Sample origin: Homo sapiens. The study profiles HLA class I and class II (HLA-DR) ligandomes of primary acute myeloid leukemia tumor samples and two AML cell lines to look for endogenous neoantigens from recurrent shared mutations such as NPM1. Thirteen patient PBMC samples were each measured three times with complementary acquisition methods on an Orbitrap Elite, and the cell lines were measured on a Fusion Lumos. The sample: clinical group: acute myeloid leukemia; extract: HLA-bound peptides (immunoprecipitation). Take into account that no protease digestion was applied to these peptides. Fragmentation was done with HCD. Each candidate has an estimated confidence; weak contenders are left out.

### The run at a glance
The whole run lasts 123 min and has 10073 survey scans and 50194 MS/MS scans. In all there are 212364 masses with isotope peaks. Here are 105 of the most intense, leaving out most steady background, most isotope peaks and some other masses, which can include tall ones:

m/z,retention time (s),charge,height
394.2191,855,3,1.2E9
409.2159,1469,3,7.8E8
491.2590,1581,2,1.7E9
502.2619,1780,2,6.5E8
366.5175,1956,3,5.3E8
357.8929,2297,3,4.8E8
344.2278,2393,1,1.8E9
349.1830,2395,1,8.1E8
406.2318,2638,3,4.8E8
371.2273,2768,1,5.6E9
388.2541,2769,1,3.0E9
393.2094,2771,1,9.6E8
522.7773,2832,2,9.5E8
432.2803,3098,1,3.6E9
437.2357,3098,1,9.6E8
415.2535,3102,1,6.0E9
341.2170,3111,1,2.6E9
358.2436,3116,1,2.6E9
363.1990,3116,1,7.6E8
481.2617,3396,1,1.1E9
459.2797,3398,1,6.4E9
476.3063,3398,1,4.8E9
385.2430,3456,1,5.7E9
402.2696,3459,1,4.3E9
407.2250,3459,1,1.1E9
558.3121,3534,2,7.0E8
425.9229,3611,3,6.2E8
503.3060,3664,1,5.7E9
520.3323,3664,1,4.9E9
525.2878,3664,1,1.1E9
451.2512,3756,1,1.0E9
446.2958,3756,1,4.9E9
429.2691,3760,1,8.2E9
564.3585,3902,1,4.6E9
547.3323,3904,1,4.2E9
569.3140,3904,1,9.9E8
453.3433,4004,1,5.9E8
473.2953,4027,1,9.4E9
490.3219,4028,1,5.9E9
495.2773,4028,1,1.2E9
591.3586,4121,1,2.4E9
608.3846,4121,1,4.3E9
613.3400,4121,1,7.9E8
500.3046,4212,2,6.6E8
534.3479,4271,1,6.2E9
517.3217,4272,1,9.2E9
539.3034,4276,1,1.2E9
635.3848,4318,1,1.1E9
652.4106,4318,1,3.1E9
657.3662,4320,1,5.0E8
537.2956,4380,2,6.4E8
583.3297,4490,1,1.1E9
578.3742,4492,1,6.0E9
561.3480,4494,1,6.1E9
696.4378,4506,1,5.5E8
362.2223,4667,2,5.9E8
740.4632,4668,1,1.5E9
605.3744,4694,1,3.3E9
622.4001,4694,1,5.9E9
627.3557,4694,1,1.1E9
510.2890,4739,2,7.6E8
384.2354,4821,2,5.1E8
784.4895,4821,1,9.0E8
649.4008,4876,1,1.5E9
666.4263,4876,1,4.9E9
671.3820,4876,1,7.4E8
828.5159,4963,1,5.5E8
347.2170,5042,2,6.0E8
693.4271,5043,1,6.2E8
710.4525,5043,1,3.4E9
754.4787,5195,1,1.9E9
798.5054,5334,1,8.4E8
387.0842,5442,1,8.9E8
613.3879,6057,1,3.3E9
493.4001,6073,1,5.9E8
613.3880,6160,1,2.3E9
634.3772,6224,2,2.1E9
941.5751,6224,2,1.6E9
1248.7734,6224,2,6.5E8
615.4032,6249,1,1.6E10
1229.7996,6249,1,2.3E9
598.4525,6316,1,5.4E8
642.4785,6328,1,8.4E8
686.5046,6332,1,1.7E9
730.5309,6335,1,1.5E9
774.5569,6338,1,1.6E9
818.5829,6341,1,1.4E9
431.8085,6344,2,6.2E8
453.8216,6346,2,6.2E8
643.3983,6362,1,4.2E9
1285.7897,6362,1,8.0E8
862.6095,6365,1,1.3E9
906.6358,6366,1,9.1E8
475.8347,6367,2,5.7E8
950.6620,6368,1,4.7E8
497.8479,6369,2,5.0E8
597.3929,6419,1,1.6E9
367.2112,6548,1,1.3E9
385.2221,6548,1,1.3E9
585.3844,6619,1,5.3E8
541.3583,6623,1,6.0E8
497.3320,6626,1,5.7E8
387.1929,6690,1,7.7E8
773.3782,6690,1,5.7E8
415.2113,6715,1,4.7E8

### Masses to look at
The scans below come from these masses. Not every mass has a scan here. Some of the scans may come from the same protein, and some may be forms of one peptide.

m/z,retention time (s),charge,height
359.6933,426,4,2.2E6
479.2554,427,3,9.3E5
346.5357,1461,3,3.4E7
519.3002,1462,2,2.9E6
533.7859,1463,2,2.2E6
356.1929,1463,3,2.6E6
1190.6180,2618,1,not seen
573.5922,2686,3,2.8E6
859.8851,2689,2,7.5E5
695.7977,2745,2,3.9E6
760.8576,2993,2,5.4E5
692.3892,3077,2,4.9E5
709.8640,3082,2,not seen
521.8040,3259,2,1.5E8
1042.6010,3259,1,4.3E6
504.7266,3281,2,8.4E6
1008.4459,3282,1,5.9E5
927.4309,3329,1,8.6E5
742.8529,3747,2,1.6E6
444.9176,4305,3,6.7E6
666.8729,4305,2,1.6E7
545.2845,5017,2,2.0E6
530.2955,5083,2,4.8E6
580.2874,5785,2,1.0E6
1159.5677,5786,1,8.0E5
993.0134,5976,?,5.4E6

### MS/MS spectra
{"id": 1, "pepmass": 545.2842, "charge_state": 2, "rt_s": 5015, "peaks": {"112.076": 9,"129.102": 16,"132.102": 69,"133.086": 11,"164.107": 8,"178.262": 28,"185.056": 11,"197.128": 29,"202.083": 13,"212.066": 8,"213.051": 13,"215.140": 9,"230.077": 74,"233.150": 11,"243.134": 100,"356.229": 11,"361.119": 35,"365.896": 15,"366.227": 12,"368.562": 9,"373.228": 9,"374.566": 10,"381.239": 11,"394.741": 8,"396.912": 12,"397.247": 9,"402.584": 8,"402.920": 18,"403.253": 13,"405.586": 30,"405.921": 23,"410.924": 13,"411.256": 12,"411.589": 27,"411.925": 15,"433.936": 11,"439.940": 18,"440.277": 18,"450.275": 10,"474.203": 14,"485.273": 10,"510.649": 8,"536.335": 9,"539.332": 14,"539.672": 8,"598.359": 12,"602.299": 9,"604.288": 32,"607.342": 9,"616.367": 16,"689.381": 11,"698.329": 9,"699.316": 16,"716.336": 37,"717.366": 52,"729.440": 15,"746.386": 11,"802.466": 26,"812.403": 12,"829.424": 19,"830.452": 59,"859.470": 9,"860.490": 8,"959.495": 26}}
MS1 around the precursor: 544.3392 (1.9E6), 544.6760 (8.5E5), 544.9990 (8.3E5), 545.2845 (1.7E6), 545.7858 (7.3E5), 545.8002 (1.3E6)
Call: DNMLKNIEL
Match confidence: 99%
From: BTB/POZ domain-containing adapter for CUL3-mediated RhoA degradation protein 3 (KCTD10, Q9H3F6)
Peak annotations: 132.102 is y1, 616.367 is y5, 860.490 is y7, 230.077 is b2, 361.119 is b3, 474.203 is b4, 602.299 is b5, 716.336 is b6, 829.424 is b7, 243.134 is y2-H2O, 598.359 is y5-H2O, 356.229 is y6-H2O(2+), 212.066 is b2-H2O, 213.051 is b2-NH3, 698.329 is b6-H2O, 699.316 is b6-NH3, 812.403 is b7-NH3, 202.083 is a2, 373.228 is int(MLK), 485.273 is int(KNIE)

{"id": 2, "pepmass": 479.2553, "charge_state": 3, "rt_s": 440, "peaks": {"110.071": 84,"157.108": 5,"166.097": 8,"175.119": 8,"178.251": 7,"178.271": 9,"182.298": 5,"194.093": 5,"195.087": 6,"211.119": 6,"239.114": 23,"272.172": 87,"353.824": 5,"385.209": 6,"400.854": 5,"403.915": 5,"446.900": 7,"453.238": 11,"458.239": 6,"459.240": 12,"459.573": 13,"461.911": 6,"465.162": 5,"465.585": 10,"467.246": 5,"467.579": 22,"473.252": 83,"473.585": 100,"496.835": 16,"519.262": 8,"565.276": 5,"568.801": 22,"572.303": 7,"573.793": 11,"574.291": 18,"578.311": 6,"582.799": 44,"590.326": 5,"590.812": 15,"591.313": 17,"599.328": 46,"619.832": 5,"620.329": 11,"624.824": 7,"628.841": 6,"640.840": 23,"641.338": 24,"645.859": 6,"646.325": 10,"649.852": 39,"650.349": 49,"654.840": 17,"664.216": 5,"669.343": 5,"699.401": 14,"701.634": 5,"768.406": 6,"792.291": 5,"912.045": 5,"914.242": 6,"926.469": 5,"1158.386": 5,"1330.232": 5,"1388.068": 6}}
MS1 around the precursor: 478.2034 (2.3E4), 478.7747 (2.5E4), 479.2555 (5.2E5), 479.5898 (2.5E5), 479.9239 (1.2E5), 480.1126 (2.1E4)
Call: HTSVSRPGRGEPR
Match confidence: 99%
From: HLA class I histocompatibility antigen, alpha chain E (HLA-E, P13747)
Peak annotations: 175.119 is y1, 272.172 is y2, 458.239 is y4, 768.406 is y7, 599.328 is y11(2+), 649.852 is y12(2+), 239.114 is b2, 582.799 is b11(2+), 157.108 is y1-H2O, 590.326 is y11-H2O(2+), 590.812 is y11-NH3(2+), 641.338 is y12-NH3(2+), 573.793 is b11-H2O(2+), 211.119 is a2, 473.252 is precursor-H2O(3+), 473.585 is precursor-NH3(3+), 110.071 is imm H, 591.313 is y11-NH3(2+)+i, 650.349 is y12(2+)+i

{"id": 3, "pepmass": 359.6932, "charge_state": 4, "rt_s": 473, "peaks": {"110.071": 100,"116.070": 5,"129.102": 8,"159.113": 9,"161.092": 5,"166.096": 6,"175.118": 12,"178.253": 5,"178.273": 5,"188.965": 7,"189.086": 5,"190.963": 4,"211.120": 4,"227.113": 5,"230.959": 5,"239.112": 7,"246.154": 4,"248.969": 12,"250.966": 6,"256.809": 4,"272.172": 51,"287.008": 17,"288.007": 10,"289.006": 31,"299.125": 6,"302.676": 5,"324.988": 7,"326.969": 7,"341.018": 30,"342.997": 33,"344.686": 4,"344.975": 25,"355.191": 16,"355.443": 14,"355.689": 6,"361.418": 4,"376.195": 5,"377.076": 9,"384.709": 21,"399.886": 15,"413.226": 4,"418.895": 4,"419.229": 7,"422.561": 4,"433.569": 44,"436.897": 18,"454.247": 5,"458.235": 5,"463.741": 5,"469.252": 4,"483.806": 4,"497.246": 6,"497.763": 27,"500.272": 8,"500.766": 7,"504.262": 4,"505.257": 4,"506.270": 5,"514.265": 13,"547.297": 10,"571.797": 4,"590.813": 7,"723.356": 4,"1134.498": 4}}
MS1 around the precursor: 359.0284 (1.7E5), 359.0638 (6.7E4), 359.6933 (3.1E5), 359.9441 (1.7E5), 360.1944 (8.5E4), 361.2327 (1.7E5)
The same neutral mass as scan 2, at another charge. The peaks in common include scan 2's b2, y1, y2 and y4.
Call: HTSVSRPGRGEPR
Match confidence: 99%
From: HLA class I histocompatibility antigen, alpha chain E (HLA-E, P13747)
Peak annotations: 175.118 is y1, 272.172 is y2, 458.235 is y4, 384.709 is y7(2+), 256.809 is y7(3+), 506.270 is y9(2+), 399.886 is y11(3+), 433.569 is y12(3+), 239.112 is b2, 376.195 is y7-NH3(2+), 454.247 is y8-NH3(2+), 497.763 is y9-NH3(2+), 547.297 is y10-NH3(2+), 590.813 is y11-NH3(2+), 211.120 is a2, 355.191 is precursor-H2O(4+), 161.092 is int(TS-CO), 189.086 is int(TS), 497.246 is int(PGRGE), 110.071 is imm H, 355.443 is precursor-H2O(4+)+i

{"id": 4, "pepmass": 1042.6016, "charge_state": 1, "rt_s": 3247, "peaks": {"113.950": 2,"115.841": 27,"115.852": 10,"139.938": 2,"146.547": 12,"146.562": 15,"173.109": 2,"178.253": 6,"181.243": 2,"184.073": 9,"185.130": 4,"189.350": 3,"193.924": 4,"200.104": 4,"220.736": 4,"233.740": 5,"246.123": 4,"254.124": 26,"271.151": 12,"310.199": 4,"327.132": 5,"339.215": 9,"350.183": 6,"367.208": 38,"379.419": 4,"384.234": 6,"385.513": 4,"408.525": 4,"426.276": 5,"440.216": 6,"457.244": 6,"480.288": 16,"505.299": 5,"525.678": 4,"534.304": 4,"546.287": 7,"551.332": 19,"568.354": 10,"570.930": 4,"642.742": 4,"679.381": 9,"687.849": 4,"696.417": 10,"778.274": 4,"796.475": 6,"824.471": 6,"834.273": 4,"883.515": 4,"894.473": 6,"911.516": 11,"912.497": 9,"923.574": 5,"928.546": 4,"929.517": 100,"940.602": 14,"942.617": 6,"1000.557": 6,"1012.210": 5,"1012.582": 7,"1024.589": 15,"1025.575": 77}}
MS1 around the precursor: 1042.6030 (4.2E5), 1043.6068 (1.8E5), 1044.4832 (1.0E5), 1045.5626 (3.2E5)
Call: NRLLAQQSL
Match confidence: 99%
From: DNA-binding protein SATB1 (SATB1, Q01826)
Peak annotations: 546.287 is y5, 928.546 is y8, 271.151 is b2, 384.234 is b3, 568.354 is b5, 696.417 is b6, 824.471 is b7, 457.244 is y4-H2O, 480.288 is b4-NH3, 551.332 is b5-NH3, 679.381 is b6-NH3, 894.473 is b8-NH3, 796.475 is a7, 1024.589 is precursor-H2O, 1025.575 is precursor-NH3

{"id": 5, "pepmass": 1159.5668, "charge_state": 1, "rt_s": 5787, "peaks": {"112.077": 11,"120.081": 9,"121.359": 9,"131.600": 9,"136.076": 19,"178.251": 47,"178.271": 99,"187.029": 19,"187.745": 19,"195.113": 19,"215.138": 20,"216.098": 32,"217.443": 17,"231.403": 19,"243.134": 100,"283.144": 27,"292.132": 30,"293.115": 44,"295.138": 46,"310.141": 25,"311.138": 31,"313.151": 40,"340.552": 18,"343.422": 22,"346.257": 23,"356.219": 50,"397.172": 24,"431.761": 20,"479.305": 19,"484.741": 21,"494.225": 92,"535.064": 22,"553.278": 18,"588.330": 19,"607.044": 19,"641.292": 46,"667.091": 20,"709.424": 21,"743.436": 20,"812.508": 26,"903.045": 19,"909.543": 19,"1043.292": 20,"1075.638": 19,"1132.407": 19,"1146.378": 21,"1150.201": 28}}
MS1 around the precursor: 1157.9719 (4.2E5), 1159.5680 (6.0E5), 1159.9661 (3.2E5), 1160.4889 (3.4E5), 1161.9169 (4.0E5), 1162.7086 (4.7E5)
Call: LEIYFPSQY
Match confidence: 99%
From: Hydroxymethylglutaryl-CoA synthase, cytoplasmic (HMGCS1, Q01581)
Peak annotations: 310.141 is y2, 397.172 is y3, 494.225 is y4, 641.292 is y5, 243.134 is b2, 356.219 is b3, 215.138 is a2, 295.138 is int(PSQ-H2O), 313.151 is int(PSQ), 120.081 is imm F, 136.076 is imm Y

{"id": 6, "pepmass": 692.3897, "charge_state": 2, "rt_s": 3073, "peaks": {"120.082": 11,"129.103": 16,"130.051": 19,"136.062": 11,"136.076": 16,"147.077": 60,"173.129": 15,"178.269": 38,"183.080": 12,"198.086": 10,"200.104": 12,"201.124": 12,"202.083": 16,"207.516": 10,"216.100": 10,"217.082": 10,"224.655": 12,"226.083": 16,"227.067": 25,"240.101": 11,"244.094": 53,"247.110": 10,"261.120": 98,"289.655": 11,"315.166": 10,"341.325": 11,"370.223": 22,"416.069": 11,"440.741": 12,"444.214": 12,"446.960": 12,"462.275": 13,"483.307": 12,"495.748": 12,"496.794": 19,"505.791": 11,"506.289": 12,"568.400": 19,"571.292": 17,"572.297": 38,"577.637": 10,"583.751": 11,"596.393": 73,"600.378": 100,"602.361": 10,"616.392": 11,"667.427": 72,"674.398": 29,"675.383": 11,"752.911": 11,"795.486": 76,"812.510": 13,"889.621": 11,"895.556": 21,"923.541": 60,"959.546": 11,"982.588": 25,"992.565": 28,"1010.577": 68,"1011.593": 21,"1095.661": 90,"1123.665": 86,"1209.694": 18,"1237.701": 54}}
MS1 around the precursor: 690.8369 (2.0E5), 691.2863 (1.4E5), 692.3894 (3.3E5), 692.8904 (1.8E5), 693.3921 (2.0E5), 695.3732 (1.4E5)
Call: VNRLLAQQSLNQ
Match confidence: 99%
From: DNA-binding protein SATB1 (SATB1, Q01826)
Peak annotations: 147.077 is y1, 261.120 is y2, 370.223 is b3, 483.307 is b4, 596.393 is b5, 667.427 is b6, 795.486 is b7, 923.541 is b8, 462.275 is b8(2+), 1010.577 is b9, 505.791 is b9(2+), 1123.665 is b10, 1237.701 is b11, 130.051 is y1-NH3, 244.094 is y2-NH3, 444.214 is y4-NH3, 992.565 is b9-H2O, 982.588 is a9, 1095.661 is a10, 173.129 is int(SL-CO), 200.104 is int(AQ), 201.124 is int(SL), 216.100 is int(QS), 315.166 is int(SLN), 506.289 is b9(2+)+i

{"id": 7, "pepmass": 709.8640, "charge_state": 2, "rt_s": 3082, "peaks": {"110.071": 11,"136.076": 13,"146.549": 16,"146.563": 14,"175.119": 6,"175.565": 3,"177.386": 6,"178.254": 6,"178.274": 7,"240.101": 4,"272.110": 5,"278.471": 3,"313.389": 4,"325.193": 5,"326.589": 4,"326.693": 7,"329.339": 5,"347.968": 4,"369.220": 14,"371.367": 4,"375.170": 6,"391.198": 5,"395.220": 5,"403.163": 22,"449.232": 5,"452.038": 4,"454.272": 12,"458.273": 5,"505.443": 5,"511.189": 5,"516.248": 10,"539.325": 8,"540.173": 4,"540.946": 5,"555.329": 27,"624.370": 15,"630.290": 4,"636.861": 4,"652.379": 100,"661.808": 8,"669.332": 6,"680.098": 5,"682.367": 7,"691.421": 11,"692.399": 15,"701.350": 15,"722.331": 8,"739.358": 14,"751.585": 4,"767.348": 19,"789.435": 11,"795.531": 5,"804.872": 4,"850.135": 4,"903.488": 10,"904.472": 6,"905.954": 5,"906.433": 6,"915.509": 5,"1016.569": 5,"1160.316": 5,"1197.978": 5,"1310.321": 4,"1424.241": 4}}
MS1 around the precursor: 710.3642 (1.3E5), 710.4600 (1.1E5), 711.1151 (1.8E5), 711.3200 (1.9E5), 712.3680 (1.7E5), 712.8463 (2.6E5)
Call: [-17.0265]-QQYLNHPPPVSR
Match confidence: 99%
From: DNA-binding protein SATB1 (SATB1, Q01826)
Peak annotations: 175.119 is y1, 458.273 is y4, 555.329 is y5, 652.379 is y6, 326.693 is y6(2+), 789.435 is y7, 395.220 is y7(2+), 903.488 is y8, 1016.569 is y9, 240.101 is b2, 403.163 is b3, 516.248 is b4, 630.290 is b5, 767.348 is b6, 375.170 is a3, 739.358 is a6, 701.350 is precursor-NH3(2+), 391.198 is int(YLN), 110.071 is imm H, 136.076 is imm Y

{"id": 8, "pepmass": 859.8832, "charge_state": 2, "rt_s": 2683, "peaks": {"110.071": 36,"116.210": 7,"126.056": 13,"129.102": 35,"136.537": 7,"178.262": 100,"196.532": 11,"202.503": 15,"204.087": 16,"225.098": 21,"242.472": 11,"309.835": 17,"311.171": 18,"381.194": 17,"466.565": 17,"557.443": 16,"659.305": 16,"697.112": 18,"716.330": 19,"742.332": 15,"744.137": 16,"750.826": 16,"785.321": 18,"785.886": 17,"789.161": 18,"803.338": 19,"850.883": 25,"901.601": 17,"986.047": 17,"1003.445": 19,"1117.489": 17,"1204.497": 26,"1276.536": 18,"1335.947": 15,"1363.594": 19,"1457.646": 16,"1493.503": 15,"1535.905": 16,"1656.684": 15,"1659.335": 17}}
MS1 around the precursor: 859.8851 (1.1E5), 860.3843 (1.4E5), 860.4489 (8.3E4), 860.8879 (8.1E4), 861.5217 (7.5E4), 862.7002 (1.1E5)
Call: KAEWSDSAQGSESHSL
Match confidence: 90%
From: HLA class I histocompatibility antigen, alpha chain E (HLA-E, P13747)
Peak annotations: 659.305 is y6, 716.330 is y7, 1117.489 is y11, 1204.497 is y12, 1003.445 is b9, 1276.536 is b12, 1363.594 is b13, 750.826 is b14(2+), 311.171 is b3-H2O, 785.321 is b15-H2O(2+), 850.883 is precursor-H2O(2+), 110.071 is imm H

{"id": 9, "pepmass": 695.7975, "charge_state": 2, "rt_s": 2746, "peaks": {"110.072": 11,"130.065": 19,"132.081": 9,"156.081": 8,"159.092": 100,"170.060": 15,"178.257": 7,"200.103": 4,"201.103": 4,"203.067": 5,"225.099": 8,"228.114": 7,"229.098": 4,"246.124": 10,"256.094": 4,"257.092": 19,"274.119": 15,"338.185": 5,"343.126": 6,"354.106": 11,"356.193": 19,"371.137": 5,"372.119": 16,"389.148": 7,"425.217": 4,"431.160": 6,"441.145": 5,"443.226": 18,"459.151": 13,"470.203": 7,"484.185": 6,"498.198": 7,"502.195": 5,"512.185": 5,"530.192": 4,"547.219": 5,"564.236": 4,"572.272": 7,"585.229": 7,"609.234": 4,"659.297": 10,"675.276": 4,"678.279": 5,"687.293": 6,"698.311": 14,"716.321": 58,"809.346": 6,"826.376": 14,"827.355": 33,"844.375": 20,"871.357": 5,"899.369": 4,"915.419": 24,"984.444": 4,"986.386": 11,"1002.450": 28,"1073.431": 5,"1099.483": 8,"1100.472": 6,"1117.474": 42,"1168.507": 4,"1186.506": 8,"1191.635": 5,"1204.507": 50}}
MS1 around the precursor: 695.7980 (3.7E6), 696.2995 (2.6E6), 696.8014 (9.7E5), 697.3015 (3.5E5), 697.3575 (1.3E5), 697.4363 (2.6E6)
Relative to scan 8, this peptide measures about 328.17 Da lighter. Recurring here: that scan's y6, y7, y11 and y12. Moved by the same mass: scan 8's b9 to 675.276 (b6 here).
Call: WSDSAQGSESHSL
Match confidence: 99%
From: HLA class I histocompatibility antigen, alpha chain E (HLA-E, P13747)
Peak annotations: 356.193 is y3, 443.226 is y4, 572.272 is y5, 659.297 is y6, 716.321 is y7, 844.375 is y8, 915.419 is y9, 1002.450 is y10, 1117.474 is y11, 1204.507 is y12, 274.119 is b2, 389.148 is b3, 547.219 is b5, 675.276 is b6, 338.185 is y3-H2O, 425.217 is y4-H2O, 698.311 is y7-H2O, 826.376 is y8-H2O, 827.355 is y8-NH3, 984.444 is y10-H2O, 1186.506 is y12-H2O, 371.137 is b3-H2O, 246.124 is a2, 687.293 is precursor-NH3(2+), 200.103 is int(AQ), 203.067 is int(SD), 225.099 is int(SH), 110.072 is imm H, 159.092 is imm W

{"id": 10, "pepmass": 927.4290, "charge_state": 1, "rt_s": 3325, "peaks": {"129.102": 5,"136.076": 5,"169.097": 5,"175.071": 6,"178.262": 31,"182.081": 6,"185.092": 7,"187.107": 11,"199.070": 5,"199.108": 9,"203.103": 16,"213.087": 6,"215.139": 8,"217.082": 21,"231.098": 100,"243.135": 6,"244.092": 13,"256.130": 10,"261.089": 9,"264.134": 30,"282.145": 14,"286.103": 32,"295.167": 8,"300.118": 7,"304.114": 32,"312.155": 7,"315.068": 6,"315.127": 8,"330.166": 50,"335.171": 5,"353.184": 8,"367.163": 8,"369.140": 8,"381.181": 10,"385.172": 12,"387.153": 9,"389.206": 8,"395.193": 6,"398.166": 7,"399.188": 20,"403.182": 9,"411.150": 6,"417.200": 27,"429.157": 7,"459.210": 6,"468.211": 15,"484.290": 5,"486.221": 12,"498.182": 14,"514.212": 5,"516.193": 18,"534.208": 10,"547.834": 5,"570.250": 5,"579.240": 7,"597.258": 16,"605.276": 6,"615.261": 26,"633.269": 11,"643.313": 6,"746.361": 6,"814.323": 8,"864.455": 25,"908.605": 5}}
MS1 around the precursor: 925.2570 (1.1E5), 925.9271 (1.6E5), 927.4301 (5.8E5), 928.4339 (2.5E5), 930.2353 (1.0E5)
Call: TEVSSEIY
Match confidence: 95%
From: DNA-binding protein SATB1 (SATB1, Q01826)
Peak annotations: 182.081 is y1, 295.167 is y2, 231.098 is b2, 330.166 is b3, 417.200 is b4, 633.269 is b6, 746.361 is b7, 399.188 is b4-H2O, 486.221 is b5-H2O, 615.261 is b6-H2O, 203.103 is a2, 389.206 is a4, 605.276 is a6, 286.103 is int(SSE-H2O), 304.114 is int(SSE), 403.182 is int(EVSS), 136.076 is imm Y

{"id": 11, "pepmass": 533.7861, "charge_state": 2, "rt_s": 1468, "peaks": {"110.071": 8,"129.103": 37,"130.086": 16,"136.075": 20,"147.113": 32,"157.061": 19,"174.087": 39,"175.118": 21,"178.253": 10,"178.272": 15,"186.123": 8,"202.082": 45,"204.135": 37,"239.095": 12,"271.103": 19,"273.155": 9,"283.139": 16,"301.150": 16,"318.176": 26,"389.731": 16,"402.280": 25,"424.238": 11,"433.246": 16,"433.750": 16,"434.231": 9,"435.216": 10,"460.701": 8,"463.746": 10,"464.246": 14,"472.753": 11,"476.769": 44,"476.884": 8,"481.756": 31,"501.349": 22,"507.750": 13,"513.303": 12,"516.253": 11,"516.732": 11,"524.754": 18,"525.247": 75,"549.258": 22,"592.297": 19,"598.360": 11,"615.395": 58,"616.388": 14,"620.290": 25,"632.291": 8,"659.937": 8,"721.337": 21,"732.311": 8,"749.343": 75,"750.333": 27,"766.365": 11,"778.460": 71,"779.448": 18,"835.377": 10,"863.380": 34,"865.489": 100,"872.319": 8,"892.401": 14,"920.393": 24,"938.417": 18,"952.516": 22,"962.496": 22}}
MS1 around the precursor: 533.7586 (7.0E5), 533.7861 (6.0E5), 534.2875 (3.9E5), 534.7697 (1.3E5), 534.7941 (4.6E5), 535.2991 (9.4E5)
Call: NSSYNVVKR
Match confidence: 99%
From: Swi5-dependent recombination DNA repair protein 1 homolog (SFR1, Q86XK3)
Peak annotations: 175.118 is y1, 402.280 is y3, 501.349 is y4, 615.395 is y5, 778.460 is y6, 389.731 is y6(2+), 865.489 is y7, 433.246 is y7(2+), 952.516 is y8, 476.769 is y8(2+), 202.082 is b2, 598.360 is y5-NH3, 424.238 is y7-H2O(2+), 271.103 is b3-H2O, 174.087 is a2, 136.075 is imm Y, 433.750 is y7(2+)+i
Probably co-isolated: RMFNAENGK, 2+, precursor 533.76. Ions: 147.113 is y1, 204.135 is y2, 318.176 is y3, 435.216 is b3, 549.258 is b4, 749.343 is b6, 863.380 is b7

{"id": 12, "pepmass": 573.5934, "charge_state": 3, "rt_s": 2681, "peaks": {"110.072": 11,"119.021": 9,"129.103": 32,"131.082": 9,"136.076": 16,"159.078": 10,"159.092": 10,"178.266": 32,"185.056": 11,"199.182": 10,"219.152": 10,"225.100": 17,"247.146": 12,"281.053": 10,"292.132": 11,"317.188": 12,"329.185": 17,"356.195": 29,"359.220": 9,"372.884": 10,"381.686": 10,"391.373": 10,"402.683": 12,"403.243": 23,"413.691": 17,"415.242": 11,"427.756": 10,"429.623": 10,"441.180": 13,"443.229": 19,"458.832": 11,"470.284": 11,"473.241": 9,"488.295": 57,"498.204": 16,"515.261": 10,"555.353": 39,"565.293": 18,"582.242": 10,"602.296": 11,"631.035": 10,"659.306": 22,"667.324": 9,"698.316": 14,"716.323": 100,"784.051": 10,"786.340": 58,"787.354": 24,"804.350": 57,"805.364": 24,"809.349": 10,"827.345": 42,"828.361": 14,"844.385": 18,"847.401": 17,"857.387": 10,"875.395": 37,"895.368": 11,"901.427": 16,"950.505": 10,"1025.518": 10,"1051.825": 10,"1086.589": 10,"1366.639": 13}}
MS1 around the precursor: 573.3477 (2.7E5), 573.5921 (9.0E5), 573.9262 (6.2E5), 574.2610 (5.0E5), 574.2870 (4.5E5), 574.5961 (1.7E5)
Compared with scan 9, this peptide measures about 328.18 Da heavier. The peaks in common include scan 9's y3, y4, y6, y7 and y8. Moved by the same mass: that scan's b2 to 602.296 (b5 here), b5 to 875.395 (b8 here).
Call: KAEWSDSAQGSESHSL
Match confidence: 99%
From: HLA class I histocompatibility antigen, alpha chain E (HLA-E, P13747)
Peak annotations: 356.195 is y3, 443.229 is y4, 659.306 is y6, 716.323 is y7, 844.385 is y8, 329.185 is b3, 515.261 is b4, 602.296 is b5, 804.350 is b7, 402.683 is b7(2+), 875.395 is b8, 698.316 is y7-H2O, 413.691 is y8-H2O(2+), 786.340 is b7-H2O, 857.387 is b8-H2O, 847.401 is a8, 131.082 is int(SA-CO), 159.078 is int(SA), 225.100 is int(SH), 110.072 is imm H, 159.092 is imm W

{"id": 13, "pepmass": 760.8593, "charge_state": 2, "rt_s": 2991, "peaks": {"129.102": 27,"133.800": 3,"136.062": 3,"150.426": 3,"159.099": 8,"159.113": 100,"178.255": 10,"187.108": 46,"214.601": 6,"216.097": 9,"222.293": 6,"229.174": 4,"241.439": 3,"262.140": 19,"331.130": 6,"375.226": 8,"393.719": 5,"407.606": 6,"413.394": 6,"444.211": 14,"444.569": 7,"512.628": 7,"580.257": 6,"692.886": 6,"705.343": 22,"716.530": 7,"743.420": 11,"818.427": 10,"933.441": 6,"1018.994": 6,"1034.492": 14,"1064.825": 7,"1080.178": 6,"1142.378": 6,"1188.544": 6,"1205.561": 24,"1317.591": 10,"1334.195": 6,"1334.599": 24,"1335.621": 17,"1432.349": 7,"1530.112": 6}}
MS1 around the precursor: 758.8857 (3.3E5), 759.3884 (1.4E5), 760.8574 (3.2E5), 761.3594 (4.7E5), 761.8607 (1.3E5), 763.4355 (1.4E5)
Call: SVEGNTDINTDLKD
Match confidence: 99%
From: DNA-binding protein SATB1 (SATB1, Q01826)
Peak annotations: 262.140 is y2, 375.226 is y3, 705.343 is y6, 818.427 is y7, 933.441 is y8, 1034.492 is y9, 1205.561 is y11, 1334.599 is y12, 187.108 is b2, 1188.544 is y11-NH3, 1317.591 is y12-NH3, 159.113 is a2, 216.097 is int(NT), 444.211 is int(NTDI)

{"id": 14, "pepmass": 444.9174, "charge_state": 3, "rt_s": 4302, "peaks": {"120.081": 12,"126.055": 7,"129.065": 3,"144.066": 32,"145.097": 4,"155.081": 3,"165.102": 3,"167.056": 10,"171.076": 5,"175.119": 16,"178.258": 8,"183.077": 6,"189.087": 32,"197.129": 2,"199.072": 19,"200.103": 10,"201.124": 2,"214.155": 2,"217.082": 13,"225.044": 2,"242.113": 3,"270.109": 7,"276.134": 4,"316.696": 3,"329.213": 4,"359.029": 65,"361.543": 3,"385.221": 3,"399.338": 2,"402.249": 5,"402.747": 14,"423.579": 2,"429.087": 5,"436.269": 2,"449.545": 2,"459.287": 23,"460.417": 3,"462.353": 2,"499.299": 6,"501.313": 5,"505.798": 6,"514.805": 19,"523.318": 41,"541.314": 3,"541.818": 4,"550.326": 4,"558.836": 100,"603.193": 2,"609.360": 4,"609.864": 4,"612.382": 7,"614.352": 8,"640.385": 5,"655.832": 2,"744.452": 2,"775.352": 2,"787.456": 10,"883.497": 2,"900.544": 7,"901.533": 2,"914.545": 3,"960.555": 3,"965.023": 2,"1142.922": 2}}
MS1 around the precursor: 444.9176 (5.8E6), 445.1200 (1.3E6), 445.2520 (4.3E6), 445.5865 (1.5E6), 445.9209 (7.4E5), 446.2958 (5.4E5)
Call: DTAQIFRVNLR
Match confidence: 99%
From: HLA class I histocompatibility antigen, alpha chain E (HLA-E, P13747)
Peak annotations: 175.119 is y1, 402.249 is y3, 501.313 is y4, 329.213 is y5(2+), 402.747 is y6(2+), 459.287 is y7(2+), 523.318 is y8(2+), 558.836 is y9(2+), 609.360 is y10(2+), 217.082 is b2, 385.221 is y3-NH3, 640.385 is y5-NH3, 787.456 is y6-NH3, 900.544 is y7-NH3, 514.805 is y8-NH3(2+), 550.326 is y9-NH3(2+), 199.072 is b2-H2O, 270.109 is b3-H2O, 189.087 is a2, 200.103 is int(AQ), 120.081 is imm F, 609.864 is y10(2+)+i

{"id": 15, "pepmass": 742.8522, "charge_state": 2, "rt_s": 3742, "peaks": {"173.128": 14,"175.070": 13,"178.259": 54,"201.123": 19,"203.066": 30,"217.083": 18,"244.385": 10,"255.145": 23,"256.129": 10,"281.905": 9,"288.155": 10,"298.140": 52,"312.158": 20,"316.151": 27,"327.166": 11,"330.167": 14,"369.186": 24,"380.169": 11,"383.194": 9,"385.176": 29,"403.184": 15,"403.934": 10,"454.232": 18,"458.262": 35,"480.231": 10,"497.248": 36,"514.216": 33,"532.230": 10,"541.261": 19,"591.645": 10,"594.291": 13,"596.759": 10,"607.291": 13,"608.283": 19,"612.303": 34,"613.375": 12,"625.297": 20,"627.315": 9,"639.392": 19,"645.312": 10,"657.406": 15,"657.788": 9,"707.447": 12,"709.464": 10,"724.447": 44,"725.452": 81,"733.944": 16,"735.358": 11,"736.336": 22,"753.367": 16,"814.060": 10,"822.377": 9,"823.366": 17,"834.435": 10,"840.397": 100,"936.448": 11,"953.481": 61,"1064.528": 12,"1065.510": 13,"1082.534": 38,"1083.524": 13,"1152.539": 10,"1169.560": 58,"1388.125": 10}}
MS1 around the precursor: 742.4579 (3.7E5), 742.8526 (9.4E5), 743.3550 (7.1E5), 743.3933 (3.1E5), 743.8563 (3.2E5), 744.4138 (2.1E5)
Call: DSLSELSQQGANHV
Match confidence: 99%
From: DNA-binding protein SATB1 (SATB1, Q01826)
Peak annotations: 255.145 is y2, 369.186 is y3, 497.248 is y5, 753.367 is y7, 840.397 is y8, 953.481 is y9, 1082.534 is y10, 1169.560 is y11, 203.066 is b2, 316.151 is b3, 403.184 is b4, 532.230 is b5, 645.312 is b6, 608.283 is y6-NH3, 736.336 is y7-NH3, 822.377 is y8-H2O, 823.366 is y8-NH3, 936.448 is y9-NH3, 1064.528 is y10-H2O, 1065.510 is y10-NH3, 1152.539 is y11-NH3, 298.140 is b3-H2O, 385.176 is b4-H2O, 514.216 is b5-H2O, 175.070 is a2, 288.155 is a3, 173.128 is int(SL-CO), 201.123 is int(SL), 217.083 is int(SE), 312.158 is int(LSE-H2O), 330.167 is int(LSE), 380.169 is int(GANH)

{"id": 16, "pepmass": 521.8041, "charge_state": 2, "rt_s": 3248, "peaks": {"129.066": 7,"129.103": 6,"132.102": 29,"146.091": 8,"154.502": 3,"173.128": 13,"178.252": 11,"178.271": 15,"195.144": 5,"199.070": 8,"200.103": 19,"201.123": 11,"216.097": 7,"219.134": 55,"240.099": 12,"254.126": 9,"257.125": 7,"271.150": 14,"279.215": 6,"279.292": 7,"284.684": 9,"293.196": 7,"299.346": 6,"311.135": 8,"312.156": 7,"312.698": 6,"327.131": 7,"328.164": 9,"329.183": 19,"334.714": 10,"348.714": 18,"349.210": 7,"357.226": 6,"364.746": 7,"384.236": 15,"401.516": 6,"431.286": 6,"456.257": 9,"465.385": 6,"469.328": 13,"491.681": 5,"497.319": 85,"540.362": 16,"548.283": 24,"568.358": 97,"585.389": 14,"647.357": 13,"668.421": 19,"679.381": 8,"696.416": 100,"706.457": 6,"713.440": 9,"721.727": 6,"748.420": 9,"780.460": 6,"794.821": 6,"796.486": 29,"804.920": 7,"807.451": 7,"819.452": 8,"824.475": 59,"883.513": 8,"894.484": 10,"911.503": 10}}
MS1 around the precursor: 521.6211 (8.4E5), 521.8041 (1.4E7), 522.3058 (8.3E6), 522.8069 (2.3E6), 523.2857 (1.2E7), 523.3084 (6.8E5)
Same neutral mass as scan 4, at another charge and at about the same time. Shared peaks include that scan's b2, b3, b5, b6 and b7.
Call: NRLLAQQSL
Match confidence: 99%
From: DNA-binding protein SATB1 (SATB1, Q01826)
Peak annotations: 132.102 is y1, 219.134 is y2, 271.150 is b2, 384.236 is b3, 497.319 is b4, 568.358 is b5, 284.684 is b5(2+), 696.416 is b6, 348.714 is b6(2+), 824.475 is b7, 911.503 is b8, 456.257 is b8(2+), 201.123 is y2-H2O, 329.183 is y3-H2O, 254.126 is b2-NH3, 807.451 is b7-NH3, 894.484 is b8-NH3, 469.328 is a4, 540.362 is a5, 668.421 is a6, 883.513 is a8, 200.103 is int(AQ), 216.097 is int(QS), 257.125 is int(QQ), 328.164 is int(AQQ)

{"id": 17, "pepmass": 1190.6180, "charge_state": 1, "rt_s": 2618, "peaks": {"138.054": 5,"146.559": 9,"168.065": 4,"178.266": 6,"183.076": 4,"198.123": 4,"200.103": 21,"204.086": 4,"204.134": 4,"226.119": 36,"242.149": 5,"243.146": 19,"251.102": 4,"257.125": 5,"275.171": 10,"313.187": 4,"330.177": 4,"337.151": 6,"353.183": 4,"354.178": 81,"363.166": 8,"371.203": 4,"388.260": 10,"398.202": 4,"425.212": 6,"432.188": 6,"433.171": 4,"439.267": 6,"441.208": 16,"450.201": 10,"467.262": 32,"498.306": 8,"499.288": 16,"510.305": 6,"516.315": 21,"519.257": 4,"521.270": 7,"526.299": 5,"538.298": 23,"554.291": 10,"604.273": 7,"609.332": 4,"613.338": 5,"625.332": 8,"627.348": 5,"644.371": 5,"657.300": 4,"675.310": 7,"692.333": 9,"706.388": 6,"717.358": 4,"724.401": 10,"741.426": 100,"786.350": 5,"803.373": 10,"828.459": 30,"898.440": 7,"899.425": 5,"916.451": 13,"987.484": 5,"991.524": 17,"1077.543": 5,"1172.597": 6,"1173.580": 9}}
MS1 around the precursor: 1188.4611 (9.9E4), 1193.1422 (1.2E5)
Call: AQYSPQQLAGK
Match confidence: 99%
From: Hydroxymethylglutaryl-CoA synthase, cytoplasmic (HMGCS1, Q01581)
Peak annotations: 204.134 is y2, 275.171 is y3, 388.260 is y4, 516.315 is y5, 644.371 is y6, 741.426 is y7, 828.459 is y8, 991.524 is y9, 200.103 is b2, 363.166 is b3, 450.201 is b4, 675.310 is b6, 803.373 is b7, 916.451 is b8, 987.484 is b9, 499.288 is y5-NH3, 627.348 is y6-NH3, 724.401 is y7-NH3, 657.300 is b6-H2O, 786.350 is b7-NH3, 898.440 is b8-H2O, 899.425 is b8-NH3, 1172.597 is precursor-H2O, 1173.580 is precursor-NH3, 198.123 is int(PQ-CO), 226.119 is int(PQ), 242.149 is int(QL), 251.102 is int(YS), 257.125 is int(QQ), 313.187 is int(QLA), 354.178 is int(PQQ), 441.208 is int(SPQQ), 467.262 is int(PQQL), 538.298 is int(PQQLA)

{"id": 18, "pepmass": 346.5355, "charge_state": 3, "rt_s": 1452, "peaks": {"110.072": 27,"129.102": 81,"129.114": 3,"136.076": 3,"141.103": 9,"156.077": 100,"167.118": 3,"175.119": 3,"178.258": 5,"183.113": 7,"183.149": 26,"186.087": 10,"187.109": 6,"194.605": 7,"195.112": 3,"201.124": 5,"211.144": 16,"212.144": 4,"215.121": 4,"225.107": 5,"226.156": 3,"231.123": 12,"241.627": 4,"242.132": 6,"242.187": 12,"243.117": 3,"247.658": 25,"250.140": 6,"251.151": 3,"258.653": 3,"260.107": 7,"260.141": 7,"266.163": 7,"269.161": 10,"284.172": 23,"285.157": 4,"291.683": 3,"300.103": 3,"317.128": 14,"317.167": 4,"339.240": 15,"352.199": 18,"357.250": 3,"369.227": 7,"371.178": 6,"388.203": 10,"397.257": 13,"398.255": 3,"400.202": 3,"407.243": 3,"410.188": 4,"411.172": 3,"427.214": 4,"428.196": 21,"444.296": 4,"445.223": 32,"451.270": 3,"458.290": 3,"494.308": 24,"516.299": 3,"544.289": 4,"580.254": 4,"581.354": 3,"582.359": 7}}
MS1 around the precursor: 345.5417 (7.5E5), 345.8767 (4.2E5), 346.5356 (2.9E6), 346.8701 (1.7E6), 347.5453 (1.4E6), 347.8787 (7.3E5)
Call: KMQGVPLKH
Match confidence: 99%
From: DNA-binding protein SATB1 (SATB1, Q01826)
Peak annotations: 156.077 is y1, 284.172 is y2, 397.257 is y3, 494.308 is y4, 247.658 is y4(2+), 260.141 is b2, 388.203 is b3, 194.605 is b3(2+), 445.223 is b4, 544.289 is b5, 266.163 is y2-H2O, 242.132 is b2-H2O, 243.117 is b2-NH3, 371.178 is b3-NH3, 427.214 is b4-H2O, 428.196 is b4-NH3, 516.299 is a5, 183.149 is int(PL-CO), 186.087 is int(QG), 211.144 is int(PL), 242.187 is int(LK), 260.107 is int(MQ), 285.157 is int(QGV), 317.128 is int(MQG), 339.240 is int(PLK), 110.072 is imm H

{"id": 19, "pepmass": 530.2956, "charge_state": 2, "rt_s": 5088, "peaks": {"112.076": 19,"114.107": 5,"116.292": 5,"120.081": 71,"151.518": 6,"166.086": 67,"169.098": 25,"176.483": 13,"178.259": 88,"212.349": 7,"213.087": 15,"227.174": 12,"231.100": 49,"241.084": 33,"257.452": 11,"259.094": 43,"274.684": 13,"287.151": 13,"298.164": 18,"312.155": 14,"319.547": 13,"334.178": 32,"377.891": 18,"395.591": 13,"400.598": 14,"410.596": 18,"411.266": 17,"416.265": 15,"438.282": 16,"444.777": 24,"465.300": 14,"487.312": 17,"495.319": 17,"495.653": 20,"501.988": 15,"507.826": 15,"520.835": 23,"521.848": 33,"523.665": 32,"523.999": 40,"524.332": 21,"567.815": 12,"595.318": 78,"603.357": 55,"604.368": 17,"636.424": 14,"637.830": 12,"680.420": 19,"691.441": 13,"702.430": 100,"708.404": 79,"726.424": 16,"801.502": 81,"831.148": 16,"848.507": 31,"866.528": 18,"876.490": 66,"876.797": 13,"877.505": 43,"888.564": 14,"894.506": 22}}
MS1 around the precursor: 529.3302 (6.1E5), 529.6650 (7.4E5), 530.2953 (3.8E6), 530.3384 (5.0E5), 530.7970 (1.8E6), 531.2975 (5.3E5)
Call: EEVVRLPAF
Match confidence: 99%
From: 55 kDa erythrocyte membrane protein (MPP1, Q00013)
Peak annotations: 166.086 is y1, 334.178 is y3, 603.357 is y5, 702.430 is y6, 801.502 is y7, 259.094 is b2, 726.424 is b6, 894.506 is b8, 241.084 is b2-H2O, 595.318 is b5-H2O, 298.164 is b5-H2O(2+), 708.404 is b6-H2O, 876.490 is b8-H2O, 231.100 is a2, 169.098 is int(PA), 438.282 is int(RLPA), 120.081 is imm F

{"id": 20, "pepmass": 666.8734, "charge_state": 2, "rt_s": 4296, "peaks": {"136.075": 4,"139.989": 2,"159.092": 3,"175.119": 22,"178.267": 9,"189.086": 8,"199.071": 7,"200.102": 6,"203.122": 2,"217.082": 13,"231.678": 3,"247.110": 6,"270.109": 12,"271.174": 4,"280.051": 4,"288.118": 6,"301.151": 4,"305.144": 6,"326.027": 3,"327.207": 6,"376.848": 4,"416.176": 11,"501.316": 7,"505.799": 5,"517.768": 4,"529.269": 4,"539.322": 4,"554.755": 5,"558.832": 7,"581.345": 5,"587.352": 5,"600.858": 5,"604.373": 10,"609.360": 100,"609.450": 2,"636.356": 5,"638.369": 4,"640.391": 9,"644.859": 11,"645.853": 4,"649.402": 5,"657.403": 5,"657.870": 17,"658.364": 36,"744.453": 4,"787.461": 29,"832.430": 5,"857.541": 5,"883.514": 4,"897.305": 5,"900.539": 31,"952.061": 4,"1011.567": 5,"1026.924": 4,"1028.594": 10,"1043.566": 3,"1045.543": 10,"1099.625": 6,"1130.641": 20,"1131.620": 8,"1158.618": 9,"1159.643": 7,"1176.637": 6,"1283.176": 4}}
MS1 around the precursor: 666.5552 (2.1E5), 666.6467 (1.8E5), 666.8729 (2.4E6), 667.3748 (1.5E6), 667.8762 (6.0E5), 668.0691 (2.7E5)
The same neutral mass as scan 14, at another charge and at about the same time. The peaks in common include that scan's b2, y1, y4, y9(2+) and y10(2+).
Call: DTAQIFRVNLR
Match confidence: 99%
From: HLA class I histocompatibility antigen, alpha chain E (HLA-E, P13747)
Peak annotations: 175.119 is y1, 501.316 is y4, 657.403 is y5, 558.832 is y9(2+), 609.360 is y10(2+), 217.082 is b2, 288.118 is b3, 416.176 is b4, 529.269 is b5, 832.430 is b7, 1045.543 is b9, 1158.618 is b10, 271.174 is y2-NH3, 640.391 is y5-NH3, 787.461 is y6-NH3, 900.539 is y7-NH3, 1028.594 is y8-NH3, 1099.625 is y9-NH3, 600.858 is y10-NH3(2+), 199.071 is b2-H2O, 270.109 is b3-H2O, 189.086 is a2, 657.870 is precursor-H2O(2+), 658.364 is precursor-NH3(2+), 200.102 is int(AQ), 301.151 is int(TAQ)

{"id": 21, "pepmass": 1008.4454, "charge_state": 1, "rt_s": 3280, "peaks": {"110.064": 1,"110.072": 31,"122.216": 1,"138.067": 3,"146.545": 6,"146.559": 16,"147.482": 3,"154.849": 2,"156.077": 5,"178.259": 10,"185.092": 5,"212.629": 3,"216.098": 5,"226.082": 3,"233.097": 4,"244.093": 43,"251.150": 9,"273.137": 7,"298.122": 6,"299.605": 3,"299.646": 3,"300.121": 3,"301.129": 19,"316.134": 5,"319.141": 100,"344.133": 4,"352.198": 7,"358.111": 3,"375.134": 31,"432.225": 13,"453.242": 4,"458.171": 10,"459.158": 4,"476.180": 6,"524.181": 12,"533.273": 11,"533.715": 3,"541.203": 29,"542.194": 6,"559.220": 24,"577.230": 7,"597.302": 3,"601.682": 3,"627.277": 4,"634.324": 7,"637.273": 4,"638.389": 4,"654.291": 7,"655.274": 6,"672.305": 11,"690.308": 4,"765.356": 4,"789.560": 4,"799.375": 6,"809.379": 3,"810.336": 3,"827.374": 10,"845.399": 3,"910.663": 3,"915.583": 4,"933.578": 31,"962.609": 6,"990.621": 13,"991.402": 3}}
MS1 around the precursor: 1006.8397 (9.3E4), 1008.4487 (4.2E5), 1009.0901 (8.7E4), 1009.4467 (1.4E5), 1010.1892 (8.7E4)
Call: NEMTTIHY
Match confidence: 99%
From: RNA helicase aquarius (AQR, O60306)
Peak annotations: 319.141 is y2, 432.225 is y3, 533.273 is y4, 634.324 is y5, 765.356 is y6, 244.093 is b2, 375.134 is b3, 476.180 is b4, 577.230 is b5, 690.308 is b6, 827.374 is b7, 301.129 is y2-H2O, 458.171 is b4-H2O, 459.158 is b4-NH3, 559.220 is b5-H2O, 672.305 is b6-H2O, 216.098 is a2, 799.375 is a7, 233.097 is int(MT), 251.150 is int(IH), 352.198 is int(TIH), 110.072 is imm H

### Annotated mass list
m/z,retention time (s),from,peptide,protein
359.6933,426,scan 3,HTSVSRPGRGEPR,HLA-E
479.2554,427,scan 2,HTSVSRPGRGEPR,HLA-E
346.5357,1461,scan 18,KMQGVPLKH,SATB1
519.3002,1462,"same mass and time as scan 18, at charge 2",KMQGVPLKH,SATB1
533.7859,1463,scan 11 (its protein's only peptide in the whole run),NSSYNVVKR,SFR1 (rests on one peptide)
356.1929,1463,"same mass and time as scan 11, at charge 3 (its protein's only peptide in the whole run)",NSSYNVVKR,SFR1 (rests on one peptide)
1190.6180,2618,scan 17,AQYSPQQLAGK,HMGCS1
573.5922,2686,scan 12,KAEWSDSAQGSESHSL,HLA-E
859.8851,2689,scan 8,KAEWSDSAQGSESHSL,HLA-E
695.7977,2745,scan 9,WSDSAQGSESHSL,HLA-E
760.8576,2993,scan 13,SVEGNTDINTDLKD,SATB1
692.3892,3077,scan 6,VNRLLAQQSLNQ,SATB1
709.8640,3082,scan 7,[-17.0265]-QQYLNHPPPVSR,SATB1
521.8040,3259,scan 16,NRLLAQQSL,SATB1
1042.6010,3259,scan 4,NRLLAQQSL,SATB1
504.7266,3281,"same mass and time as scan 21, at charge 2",NEMTTIHY,AQR
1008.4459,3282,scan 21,NEMTTIHY,AQR
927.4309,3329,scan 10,TEVSSEIY,SATB1
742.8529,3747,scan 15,DSLSELSQQGANHV,SATB1
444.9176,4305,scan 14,DTAQIFRVNLR,HLA-E
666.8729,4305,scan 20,DTAQIFRVNLR,HLA-E
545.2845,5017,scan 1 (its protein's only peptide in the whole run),DNMLKNIEL,KCTD10 (rests on one peptide)
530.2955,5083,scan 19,EEVVRLPAF,MPP1
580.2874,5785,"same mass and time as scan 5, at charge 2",LEIYFPSQY,HMGCS1
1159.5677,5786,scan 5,LEIYFPSQY,HMGCS1
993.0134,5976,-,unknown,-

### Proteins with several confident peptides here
- Scans 2, 3, 8, 9, 12, 14 and 20: 4 peptides of HLA class I histocompatibility antigen, alpha chain E (HLA-E, P13747). These scans cover residues 30-42, 90-100 and 343-358 of its 358 residues.
- Scans 4, 6, 7, 10, 13, 15, 16 and 18: 7 peptides of DNA-binding protein SATB1 (SATB1, Q01826). These scans cover residues 51-59, 254-267, 333-355, 369-376 and 750-763 of its 763 residues.
- Scans 5 and 17: 2 peptides of Hydroxymethylglutaryl-CoA synthase, cytoplasmic (HMGCS1, Q01581). These scans cover residues 22-30 and 358-368 of its 520 residues.